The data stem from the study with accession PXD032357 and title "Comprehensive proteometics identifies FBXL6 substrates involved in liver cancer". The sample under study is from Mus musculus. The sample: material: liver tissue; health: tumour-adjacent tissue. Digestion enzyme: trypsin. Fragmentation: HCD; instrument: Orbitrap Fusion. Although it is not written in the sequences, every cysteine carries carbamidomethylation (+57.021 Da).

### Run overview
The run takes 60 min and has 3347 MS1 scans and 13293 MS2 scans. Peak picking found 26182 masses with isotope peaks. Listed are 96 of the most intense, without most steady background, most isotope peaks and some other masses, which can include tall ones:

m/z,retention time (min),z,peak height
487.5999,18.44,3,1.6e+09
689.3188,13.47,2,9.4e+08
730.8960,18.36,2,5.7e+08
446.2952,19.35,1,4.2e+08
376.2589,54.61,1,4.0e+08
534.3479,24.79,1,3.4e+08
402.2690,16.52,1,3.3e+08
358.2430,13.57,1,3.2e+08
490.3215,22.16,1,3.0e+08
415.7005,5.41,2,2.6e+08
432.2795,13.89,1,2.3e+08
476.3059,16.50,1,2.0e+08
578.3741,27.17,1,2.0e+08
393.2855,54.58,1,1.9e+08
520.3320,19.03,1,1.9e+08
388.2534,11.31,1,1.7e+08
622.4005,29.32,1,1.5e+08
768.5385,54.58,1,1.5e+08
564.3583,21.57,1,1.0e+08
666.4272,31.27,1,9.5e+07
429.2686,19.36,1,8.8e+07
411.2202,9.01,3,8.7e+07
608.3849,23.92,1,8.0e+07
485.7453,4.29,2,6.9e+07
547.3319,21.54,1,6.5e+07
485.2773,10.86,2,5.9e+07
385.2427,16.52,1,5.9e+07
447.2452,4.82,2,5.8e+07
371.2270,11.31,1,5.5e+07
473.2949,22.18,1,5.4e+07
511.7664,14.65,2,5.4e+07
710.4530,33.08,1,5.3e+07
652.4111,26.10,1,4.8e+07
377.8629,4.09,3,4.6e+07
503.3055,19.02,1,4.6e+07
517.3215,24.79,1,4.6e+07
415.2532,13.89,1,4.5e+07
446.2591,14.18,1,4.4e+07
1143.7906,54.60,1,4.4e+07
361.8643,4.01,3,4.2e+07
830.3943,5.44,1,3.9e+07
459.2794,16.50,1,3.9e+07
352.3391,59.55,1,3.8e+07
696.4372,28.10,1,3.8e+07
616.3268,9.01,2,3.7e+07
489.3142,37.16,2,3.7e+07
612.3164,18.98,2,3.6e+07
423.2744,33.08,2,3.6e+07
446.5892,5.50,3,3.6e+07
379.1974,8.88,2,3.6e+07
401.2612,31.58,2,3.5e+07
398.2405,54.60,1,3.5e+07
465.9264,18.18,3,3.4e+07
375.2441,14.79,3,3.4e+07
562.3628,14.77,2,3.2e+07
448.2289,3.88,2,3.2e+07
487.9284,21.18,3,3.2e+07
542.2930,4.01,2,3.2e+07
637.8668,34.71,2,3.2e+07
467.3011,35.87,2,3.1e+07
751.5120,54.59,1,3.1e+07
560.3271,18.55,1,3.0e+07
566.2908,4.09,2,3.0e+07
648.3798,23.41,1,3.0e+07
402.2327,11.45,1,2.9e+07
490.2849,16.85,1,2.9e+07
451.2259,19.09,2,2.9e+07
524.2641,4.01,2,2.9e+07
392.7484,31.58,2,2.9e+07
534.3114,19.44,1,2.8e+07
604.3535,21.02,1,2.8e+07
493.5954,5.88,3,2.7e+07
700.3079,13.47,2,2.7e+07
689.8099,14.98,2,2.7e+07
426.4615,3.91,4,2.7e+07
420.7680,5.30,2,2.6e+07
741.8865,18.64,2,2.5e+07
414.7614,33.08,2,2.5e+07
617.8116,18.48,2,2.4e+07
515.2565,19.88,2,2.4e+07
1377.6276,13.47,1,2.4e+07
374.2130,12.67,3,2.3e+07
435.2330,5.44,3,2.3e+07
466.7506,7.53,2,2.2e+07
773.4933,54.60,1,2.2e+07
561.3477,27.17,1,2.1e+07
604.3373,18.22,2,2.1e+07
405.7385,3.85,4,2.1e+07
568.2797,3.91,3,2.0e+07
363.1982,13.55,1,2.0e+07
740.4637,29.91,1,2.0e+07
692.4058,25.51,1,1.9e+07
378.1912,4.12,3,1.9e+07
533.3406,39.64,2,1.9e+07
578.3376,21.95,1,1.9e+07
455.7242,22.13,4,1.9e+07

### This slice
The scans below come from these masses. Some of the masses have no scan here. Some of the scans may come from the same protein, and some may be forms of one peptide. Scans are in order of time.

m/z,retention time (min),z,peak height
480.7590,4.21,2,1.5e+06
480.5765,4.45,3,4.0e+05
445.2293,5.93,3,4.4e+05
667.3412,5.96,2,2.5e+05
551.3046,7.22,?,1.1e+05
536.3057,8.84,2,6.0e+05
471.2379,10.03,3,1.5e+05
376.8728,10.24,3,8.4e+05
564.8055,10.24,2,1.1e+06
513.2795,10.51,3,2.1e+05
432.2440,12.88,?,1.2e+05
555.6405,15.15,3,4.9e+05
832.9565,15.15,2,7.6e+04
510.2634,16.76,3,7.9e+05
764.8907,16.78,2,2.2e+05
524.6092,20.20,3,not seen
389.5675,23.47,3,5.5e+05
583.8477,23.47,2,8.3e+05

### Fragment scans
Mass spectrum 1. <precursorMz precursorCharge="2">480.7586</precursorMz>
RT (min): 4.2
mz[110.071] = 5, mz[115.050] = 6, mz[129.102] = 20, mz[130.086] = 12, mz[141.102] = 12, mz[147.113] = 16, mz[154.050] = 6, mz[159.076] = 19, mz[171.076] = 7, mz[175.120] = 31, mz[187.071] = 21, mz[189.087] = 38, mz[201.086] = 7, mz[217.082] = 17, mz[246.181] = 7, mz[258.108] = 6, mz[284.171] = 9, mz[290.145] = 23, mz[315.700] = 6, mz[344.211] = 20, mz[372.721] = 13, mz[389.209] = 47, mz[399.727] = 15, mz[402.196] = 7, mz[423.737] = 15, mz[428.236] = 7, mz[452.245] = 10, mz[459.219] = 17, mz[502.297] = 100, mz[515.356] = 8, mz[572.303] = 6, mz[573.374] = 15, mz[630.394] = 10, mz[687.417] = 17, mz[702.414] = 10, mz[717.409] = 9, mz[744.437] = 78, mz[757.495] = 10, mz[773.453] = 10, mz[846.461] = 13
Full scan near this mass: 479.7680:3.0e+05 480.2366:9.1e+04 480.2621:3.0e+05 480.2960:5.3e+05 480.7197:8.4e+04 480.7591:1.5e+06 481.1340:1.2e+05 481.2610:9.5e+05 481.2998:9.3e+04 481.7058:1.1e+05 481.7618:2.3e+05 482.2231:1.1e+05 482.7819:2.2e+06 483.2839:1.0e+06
Labelled peaks: 175.12 is y1, 290.15 is y2, 502.30 is y4, 744.44 is y5, 372.72 is y5^2+, 217.08 is b2, 459.22 is b3, 572.30 is b4, 428.24 is y6-H2O^2+, 189.09 is a2
Possible identities: {"SEK[GG]LVDR": 0.99}
Protein: Perilipin-5 (Plin5, Q8BVZ1)

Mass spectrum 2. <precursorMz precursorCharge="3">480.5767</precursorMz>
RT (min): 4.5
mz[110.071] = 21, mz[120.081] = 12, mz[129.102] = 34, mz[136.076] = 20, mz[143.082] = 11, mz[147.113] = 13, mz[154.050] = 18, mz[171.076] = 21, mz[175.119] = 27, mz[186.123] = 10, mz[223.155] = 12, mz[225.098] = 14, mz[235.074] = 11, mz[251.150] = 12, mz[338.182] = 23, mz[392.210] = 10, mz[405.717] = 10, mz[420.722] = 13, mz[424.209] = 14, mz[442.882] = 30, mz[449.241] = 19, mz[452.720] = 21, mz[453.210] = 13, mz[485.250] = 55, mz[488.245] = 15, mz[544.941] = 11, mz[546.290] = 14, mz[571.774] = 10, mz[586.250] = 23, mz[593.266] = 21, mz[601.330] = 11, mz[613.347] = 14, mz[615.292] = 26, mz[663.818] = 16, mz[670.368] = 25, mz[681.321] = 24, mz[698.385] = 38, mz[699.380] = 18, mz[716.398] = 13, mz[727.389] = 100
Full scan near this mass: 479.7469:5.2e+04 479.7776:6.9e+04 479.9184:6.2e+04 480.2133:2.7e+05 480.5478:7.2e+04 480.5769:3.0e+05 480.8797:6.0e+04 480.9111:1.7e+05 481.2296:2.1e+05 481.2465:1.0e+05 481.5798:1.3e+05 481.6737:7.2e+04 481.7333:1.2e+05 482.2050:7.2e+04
Labelled peaks: 175.12 is y1, 225.10 is y3^2+, 586.25 is y4, 571.77 is y8^2+, 615.29 is y9^2+, 663.82 is y10^2+, 442.88 is y10^3+, 110.07 is H immonium
Possible identities: {"LPSSNK[GG]IHNCR": 0.99}
Protein: Mitochondrial amidoxime reducing component 2 (Mtarc2, Q922Q1)

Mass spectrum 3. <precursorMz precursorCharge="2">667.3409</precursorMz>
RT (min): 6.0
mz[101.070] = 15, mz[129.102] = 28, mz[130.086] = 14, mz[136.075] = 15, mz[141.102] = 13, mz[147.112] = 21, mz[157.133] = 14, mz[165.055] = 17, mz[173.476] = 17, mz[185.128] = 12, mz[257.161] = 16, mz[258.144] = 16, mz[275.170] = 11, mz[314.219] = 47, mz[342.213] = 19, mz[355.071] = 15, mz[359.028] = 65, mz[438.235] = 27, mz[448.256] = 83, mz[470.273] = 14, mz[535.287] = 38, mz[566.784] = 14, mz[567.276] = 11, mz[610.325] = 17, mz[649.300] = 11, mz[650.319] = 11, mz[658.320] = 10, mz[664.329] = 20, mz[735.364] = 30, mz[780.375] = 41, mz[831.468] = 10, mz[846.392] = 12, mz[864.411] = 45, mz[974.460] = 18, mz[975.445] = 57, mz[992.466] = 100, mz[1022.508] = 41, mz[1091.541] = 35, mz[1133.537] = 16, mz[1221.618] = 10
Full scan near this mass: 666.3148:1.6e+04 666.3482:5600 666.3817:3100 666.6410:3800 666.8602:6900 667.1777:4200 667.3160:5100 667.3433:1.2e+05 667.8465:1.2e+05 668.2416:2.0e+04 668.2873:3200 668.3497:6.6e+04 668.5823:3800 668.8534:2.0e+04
Labelled peaks: 147.11 is y1, 448.26 is y4, 535.29 is y5, 664.33 is y6, 735.36 is y7, 864.41 is y8, 992.47 is y9, 1091.54 is y10, 342.21 is b2, 470.27 is b3, 129.10 is y1-H2O, 130.09 is y1-NH3, 846.39 is y8-H2O, 974.46 is y9-H2O, 975.45 is y9-NH3, 314.22 is a2, 101.07 is Q immonium
Possible identities: {"K[GG]VQEAESPGFK": 0.99}
Protein: Sodium-dependent phosphate transporter 2 (Slc20a2, Q80UP8)

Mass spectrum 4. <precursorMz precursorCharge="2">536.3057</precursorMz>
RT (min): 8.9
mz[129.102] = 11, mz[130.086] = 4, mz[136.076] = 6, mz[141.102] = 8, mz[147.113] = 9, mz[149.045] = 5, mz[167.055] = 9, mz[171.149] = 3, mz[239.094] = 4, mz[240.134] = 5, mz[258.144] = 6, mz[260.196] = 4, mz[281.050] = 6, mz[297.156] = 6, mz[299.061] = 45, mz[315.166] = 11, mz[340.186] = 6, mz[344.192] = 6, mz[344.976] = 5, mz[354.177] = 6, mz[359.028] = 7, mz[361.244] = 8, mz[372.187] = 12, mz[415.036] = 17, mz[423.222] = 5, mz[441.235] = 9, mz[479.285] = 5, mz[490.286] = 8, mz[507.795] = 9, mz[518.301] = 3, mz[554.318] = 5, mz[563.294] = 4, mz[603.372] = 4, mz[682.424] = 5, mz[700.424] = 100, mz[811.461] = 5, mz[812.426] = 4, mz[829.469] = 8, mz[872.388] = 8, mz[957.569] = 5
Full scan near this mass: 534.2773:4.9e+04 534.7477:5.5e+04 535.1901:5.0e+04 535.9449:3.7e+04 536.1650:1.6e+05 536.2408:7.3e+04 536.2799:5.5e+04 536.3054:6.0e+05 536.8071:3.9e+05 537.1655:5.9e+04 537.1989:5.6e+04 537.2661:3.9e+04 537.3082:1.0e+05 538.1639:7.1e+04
Labelled peaks: 147.11 is y1, 260.20 is y2, 361.24 is y3, 490.29 is y4, 603.37 is y5, 700.42 is y6, 829.47 is y7, 372.19 is b2, 129.10 is y1-H2O, 130.09 is y1-NH3, 811.46 is y7-H2O, 354.18 is b2-H2O, 344.19 is a2, 340.19 is internal-EPL, 441.24 is internal-PLET, 554.32 is internal-PLETL
Possible identities: {"K[GG]EPLETLK": 0.99}
Protein: Mitochondrial amidoxime reducing component 2 (Mtarc2, Q922Q1) (or a close relative)

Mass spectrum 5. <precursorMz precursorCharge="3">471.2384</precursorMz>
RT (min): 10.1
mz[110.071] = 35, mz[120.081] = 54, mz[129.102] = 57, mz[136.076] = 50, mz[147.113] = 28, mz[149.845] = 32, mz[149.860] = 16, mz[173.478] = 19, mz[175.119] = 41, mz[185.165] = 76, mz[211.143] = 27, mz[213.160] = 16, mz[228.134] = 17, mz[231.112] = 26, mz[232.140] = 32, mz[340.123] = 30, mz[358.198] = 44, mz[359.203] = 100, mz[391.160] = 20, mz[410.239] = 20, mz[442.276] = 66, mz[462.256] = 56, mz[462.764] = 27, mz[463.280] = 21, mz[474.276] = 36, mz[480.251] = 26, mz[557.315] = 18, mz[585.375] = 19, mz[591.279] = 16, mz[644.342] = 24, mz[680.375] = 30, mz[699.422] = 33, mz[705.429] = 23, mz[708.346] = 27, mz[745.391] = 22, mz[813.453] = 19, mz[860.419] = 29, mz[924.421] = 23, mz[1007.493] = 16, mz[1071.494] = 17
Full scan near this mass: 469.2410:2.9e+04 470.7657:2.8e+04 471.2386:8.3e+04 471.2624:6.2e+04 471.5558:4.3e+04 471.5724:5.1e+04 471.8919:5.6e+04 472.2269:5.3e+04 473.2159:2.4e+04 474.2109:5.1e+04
Labelled peaks: 175.12 is y1, 232.14 is y2, 474.28 is y3, 708.35 is y5, 924.42 is y7, 1071.49 is y8, 213.16 is b2, 557.32 is y4-CH4SO, 745.39 is y6-CH4SO, 860.42 is y7-CH4SO, 1007.49 is y8-CH4SO, 185.17 is a2, 391.16 is internal-QFD, 120.08 is F immonium
Possible identities: {"LVQFDTSM[Oxidation]K[GG]GR": 0.99}
Protein: Mitochondrial amidoxime reducing component 2 (Mtarc2, Q922Q1)

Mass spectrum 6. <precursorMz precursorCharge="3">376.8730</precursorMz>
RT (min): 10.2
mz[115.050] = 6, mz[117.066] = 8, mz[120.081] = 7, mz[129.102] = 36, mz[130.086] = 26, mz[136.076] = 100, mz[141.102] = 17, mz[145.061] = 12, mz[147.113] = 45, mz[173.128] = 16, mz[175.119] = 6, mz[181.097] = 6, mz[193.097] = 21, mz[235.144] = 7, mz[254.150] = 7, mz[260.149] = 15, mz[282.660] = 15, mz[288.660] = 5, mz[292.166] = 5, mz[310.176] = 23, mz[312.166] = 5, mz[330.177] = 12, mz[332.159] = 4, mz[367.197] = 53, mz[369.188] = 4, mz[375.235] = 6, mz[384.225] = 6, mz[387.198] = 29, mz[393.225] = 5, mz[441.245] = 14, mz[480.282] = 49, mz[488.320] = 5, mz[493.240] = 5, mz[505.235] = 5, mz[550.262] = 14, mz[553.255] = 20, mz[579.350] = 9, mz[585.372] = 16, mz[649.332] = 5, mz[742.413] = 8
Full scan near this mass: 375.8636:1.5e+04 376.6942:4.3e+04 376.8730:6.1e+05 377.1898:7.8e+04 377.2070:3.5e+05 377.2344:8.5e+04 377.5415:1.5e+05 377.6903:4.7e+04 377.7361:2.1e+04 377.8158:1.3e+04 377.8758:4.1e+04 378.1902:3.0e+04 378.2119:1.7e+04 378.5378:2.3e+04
Labelled peaks: 147.11 is y1, 310.18 is y2, 367.20 is y3, 480.28 is y4, 579.35 is y5, 742.41 is y6, 145.06 is b2, 387.20 is b3, 550.26 is b4, 649.33 is b5, 129.10 is y1-H2O, 130.09 is y1-NH3, 292.17 is y2-H2O, 369.19 is b3-H2O, 117.07 is a2, 136.08 is Y immonium
Possible identities: {"SGK[GG]YVLGYK": 0.99}
Protein: Large ribosomal subunit protein eL30 (Rpl30, P62889)

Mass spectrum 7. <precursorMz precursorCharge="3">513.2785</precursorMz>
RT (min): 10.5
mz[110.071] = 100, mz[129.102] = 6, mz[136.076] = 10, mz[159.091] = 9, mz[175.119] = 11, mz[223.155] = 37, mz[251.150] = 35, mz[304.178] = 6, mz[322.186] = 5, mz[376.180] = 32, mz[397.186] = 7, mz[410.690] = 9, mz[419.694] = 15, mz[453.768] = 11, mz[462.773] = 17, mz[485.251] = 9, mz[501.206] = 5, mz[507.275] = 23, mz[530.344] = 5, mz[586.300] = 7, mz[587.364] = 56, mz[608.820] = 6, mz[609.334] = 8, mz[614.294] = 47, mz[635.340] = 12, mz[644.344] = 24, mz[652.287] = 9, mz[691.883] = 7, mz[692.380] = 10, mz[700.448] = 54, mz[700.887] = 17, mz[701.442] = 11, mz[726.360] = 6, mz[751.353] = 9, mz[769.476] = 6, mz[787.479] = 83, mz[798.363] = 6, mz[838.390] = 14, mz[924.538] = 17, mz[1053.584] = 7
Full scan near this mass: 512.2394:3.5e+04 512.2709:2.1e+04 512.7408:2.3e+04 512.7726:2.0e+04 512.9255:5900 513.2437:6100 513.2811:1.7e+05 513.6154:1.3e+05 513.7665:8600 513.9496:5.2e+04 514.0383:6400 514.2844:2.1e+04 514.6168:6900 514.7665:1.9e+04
Labelled peaks: 175.12 is y1, 530.34 is y3, 587.36 is y4, 700.45 is y5, 787.48 is y6, 924.54 is y7, 462.77 is y7^2+, 1053.58 is y8, 608.82 is y9^2+, 644.34 is y10^2+, 700.89 is y11^2+, 251.15 is b2, 322.19 is b3, 485.25 is b4, 614.29 is b5, 751.35 is b6, 376.18 is b6^2+, 838.39 is b7, 419.69 is b7^2+, 769.48 is y6-H2O, 453.77 is y7-H2O^2+, 635.34 is y10-H2O^2+, 691.88 is y11-H2O^2+, 692.38 is y11-NH3^2+, 304.18 is b3-H2O, 410.69 is b7-H2O^2+, 223.16 is a2, 586.30 is a5, 507.28 is precursor-H2O^3+, 501.21 is internal-AYEH, 110.07 is H immonium, 136.08 is Y immonium
Possible identities: {"HLAYEHSLGK[GG]LR": 0.99}
Protein: Perilipin-5 (Plin5, Q8BVZ1)

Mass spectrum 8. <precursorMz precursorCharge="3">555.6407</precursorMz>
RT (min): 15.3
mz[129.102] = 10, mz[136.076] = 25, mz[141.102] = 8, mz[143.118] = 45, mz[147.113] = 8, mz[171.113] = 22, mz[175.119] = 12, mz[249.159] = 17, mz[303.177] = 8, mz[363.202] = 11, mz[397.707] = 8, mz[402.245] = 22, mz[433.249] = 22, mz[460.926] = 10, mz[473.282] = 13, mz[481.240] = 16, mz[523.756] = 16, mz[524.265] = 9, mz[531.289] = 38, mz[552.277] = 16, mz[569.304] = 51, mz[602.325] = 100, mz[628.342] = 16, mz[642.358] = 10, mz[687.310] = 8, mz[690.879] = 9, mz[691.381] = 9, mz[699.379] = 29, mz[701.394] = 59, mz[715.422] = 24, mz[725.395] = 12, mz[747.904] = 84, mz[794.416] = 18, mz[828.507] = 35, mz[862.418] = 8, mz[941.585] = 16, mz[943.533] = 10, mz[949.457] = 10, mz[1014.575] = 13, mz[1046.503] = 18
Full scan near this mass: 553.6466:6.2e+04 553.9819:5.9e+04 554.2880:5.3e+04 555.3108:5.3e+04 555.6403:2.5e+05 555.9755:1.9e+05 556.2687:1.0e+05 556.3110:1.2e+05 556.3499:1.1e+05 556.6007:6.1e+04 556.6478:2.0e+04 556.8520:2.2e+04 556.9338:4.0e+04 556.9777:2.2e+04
Labelled peaks: 175.12 is y1, 303.18 is y2, 402.25 is y3, 531.29 is y4, 602.33 is y5, 701.39 is y6, 943.53 is y7, 1014.58 is y8, 699.38 is y12^2+, 747.90 is y13^2+, 171.11 is b2, 143.12 is a2, 481.24 is internal-PPSAQ, 552.28 is internal-PPSAQA
Possible identities: {"GLPPSAQAK[GG]VAEVQR": 0.99}
Protein: Perilipin-5 (Plin5, Q8BVZ1)

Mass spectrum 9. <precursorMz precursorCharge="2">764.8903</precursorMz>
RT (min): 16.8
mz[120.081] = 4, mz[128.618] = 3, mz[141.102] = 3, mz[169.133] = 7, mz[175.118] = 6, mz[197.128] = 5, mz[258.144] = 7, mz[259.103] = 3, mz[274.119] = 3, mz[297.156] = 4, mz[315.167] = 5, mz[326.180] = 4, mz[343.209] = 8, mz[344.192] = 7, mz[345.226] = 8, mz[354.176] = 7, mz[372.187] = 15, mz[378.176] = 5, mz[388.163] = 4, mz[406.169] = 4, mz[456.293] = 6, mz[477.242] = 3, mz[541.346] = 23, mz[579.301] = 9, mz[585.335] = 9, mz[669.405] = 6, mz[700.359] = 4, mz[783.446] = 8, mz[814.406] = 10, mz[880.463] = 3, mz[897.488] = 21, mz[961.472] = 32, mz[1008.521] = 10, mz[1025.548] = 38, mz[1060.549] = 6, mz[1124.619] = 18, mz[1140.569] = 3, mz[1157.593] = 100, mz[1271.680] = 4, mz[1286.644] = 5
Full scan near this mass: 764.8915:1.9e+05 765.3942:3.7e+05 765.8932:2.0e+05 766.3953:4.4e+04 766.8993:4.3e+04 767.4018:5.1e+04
Labelled peaks: 175.12 is y1, 343.21 is y3, 456.29 is y4, 585.34 is y5, 700.36 is y6, 814.41 is y7, 961.47 is y8, 1060.55 is y9, 1157.59 is y10, 579.30 is y10^2+, 1286.64 is y11, 372.19 is b2, 326.18 is y3-NH3, 1140.57 is y10-NH3, 354.18 is b2-H2O, 344.19 is a2, 169.13 is internal-PV-CO, 197.13 is internal-PV, 120.08 is F immonium
Possible identities: {"K[GG]EPVFNDELPAR": 0.99}
Protein: Flavin-containing monooxygenase 3 (Fmo3, P97501)

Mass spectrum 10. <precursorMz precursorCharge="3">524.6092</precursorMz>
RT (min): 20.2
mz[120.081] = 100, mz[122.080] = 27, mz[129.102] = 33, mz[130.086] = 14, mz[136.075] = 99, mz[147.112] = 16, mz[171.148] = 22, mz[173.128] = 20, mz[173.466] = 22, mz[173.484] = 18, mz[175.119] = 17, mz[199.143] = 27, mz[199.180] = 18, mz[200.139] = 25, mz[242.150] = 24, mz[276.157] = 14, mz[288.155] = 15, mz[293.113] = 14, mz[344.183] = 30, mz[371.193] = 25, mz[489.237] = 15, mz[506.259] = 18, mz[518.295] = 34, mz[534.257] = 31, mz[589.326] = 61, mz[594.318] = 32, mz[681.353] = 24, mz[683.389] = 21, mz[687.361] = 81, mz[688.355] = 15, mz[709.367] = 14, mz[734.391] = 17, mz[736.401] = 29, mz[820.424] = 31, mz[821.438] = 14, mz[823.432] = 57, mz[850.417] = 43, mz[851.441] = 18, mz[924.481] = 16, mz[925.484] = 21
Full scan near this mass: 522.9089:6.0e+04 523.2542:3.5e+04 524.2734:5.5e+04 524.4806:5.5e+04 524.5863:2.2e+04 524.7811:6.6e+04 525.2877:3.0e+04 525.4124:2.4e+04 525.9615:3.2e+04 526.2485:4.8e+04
Labelled peaks: 147.11 is y1, 276.16 is y2, 518.30 is y3, 589.33 is y4, 736.40 is y5, 823.43 is y6, 924.48 is y7, 242.15 is b2, 371.19 is b3, 534.26 is b4, 129.10 is y1-H2O, 130.09 is y1-NH3, 506.26 is a4, 293.11 is internal-EY, 120.08 is F immonium, 136.08 is Y immonium, 925.48 is y7 isotope
Possible identities: {"LQEYITSFAK[GG]EK at M+1": 0.99}
Protein: Flavin-containing monooxygenase 3 (Fmo3, P97501)

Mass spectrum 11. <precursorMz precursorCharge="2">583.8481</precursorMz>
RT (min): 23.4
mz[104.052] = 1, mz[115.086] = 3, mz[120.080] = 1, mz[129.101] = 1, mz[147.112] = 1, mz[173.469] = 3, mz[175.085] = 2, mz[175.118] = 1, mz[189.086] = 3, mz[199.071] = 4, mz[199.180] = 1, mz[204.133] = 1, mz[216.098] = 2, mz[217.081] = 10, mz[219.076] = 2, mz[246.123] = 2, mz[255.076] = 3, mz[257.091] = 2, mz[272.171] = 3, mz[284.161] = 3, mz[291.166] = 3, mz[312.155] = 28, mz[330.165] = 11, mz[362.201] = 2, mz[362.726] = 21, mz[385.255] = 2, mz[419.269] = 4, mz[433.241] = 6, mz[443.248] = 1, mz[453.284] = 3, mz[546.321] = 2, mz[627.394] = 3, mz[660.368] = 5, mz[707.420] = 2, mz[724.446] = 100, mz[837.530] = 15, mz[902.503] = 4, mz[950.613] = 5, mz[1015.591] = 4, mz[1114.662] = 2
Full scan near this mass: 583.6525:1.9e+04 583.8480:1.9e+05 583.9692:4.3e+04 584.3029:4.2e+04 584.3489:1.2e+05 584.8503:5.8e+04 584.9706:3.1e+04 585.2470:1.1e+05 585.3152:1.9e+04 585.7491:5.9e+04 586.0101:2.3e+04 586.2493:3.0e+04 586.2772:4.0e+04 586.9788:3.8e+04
Labelled peaks: 175.12 is y1, 272.17 is y2, 385.26 is y3, 627.39 is y4, 724.45 is y5, 362.73 is y5^2+, 837.53 is y6, 419.27 is y6^2+, 950.61 is y7, 217.08 is b2, 330.17 is b3, 443.25 is b4, 707.42 is y5-NH3, 199.07 is b2-H2O, 312.16 is b3-H2O, 189.09 is a2, 453.28 is internal-LPK[GG]
Possible identities: {"DTLLPK[GG]LPR": 0.99}
Protein: 4-hydroxyphenylpyruvate dioxygenase (Hpd, P49429)

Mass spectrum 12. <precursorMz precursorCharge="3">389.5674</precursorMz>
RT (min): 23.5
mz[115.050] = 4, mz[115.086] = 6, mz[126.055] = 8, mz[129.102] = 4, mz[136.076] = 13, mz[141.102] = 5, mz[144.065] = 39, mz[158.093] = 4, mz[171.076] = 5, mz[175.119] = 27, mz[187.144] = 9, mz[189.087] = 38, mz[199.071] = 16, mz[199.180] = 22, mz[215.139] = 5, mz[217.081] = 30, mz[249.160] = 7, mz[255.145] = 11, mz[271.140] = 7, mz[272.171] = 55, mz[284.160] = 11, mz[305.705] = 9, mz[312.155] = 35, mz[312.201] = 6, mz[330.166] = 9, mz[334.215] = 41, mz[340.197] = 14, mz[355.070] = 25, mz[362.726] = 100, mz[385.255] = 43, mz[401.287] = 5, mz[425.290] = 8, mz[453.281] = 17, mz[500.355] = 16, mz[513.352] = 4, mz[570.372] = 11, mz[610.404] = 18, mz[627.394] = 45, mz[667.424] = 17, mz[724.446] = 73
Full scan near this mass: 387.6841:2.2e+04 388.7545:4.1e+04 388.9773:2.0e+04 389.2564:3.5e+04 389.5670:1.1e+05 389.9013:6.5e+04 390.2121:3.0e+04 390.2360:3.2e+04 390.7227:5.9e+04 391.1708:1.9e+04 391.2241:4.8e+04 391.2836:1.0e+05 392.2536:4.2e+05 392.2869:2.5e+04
Same neutral mass as scan 11, in a different charge state and at about the same time. Shared peaks include scan 11's b2, b3, y1, y2, y3, y4, y5 and y5^2+.
Labelled peaks: 175.12 is y1, 272.17 is y2, 385.26 is y3, 627.39 is y4, 724.45 is y5, 362.73 is y5^2+, 217.08 is b2, 330.17 is b3, 158.09 is y1-NH3, 255.15 is y2-NH3, 199.07 is b2-H2O, 312.16 is b3-H2O, 189.09 is a2, 187.14 is internal-TL-CO, 215.14 is internal-TL, 312.20 is internal-PK[GG]-CO, 340.20 is internal-PK[GG], 453.28 is internal-LPK[GG]
Possible identities: {"DTLLPK[GG]LPR": 0.99}
Protein: 4-hydroxyphenylpyruvate dioxygenase (Hpd, P49429)

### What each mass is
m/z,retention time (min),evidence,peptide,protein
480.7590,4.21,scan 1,SEK[GG]LVDR,Plin5
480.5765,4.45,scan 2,LPSSNK[GG]IHNCR,Mtarc2
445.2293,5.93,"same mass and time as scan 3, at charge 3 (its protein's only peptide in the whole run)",K[GG]VQEAESPGFK,Slc20a2 (rests on one peptide)
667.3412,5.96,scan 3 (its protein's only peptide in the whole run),K[GG]VQEAESPGFK,Slc20a2 (rests on one peptide)
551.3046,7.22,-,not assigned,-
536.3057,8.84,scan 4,K[GG]EPLETLK,Mtarc2 (or a close relative)
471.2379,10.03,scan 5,LVQFDTSM[Oxidation]K[GG]GR,Mtarc2
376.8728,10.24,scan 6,SGK[GG]YVLGYK,Rpl30
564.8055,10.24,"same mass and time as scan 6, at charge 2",SGK[GG]YVLGYK,Rpl30
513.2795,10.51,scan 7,HLAYEHSLGK[GG]LR,Plin5
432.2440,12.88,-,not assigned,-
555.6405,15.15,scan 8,GLPPSAQAK[GG]VAEVQR,Plin5
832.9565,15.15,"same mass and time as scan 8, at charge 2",GLPPSAQAK[GG]VAEVQR,Plin5
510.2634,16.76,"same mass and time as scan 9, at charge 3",K[GG]EPVFNDELPAR,Fmo3
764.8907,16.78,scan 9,K[GG]EPVFNDELPAR,Fmo3
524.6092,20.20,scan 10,LQEYITSFAK[GG]EK at M+1,Fmo3
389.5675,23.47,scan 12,DTLLPK[GG]LPR,Hpd
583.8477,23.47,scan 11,DTLLPK[GG]LPR,Hpd

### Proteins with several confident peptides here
- Scans 1, 7 and 8: 3 peptides of Perilipin-5 (Plin5, Q8BVZ1). These scans cover residues 173-179, 225-236 and 322-336 of its 463 residues.
- Scans 2, 4 and 5: 3 peptides of Mitochondrial amidoxime reducing component 2 (Mtarc2, Q922Q1). These scans cover residues 139-149, 179-189 and 289-296 of its 338 residues. 1 of the peptides could also come from a close relative.
- Scans 9 and 10: 2 peptides of Flavin-containing monooxygenase 3 (Fmo3, P97501). These scans cover residues 87-98 and 280-291 of its 534 residues.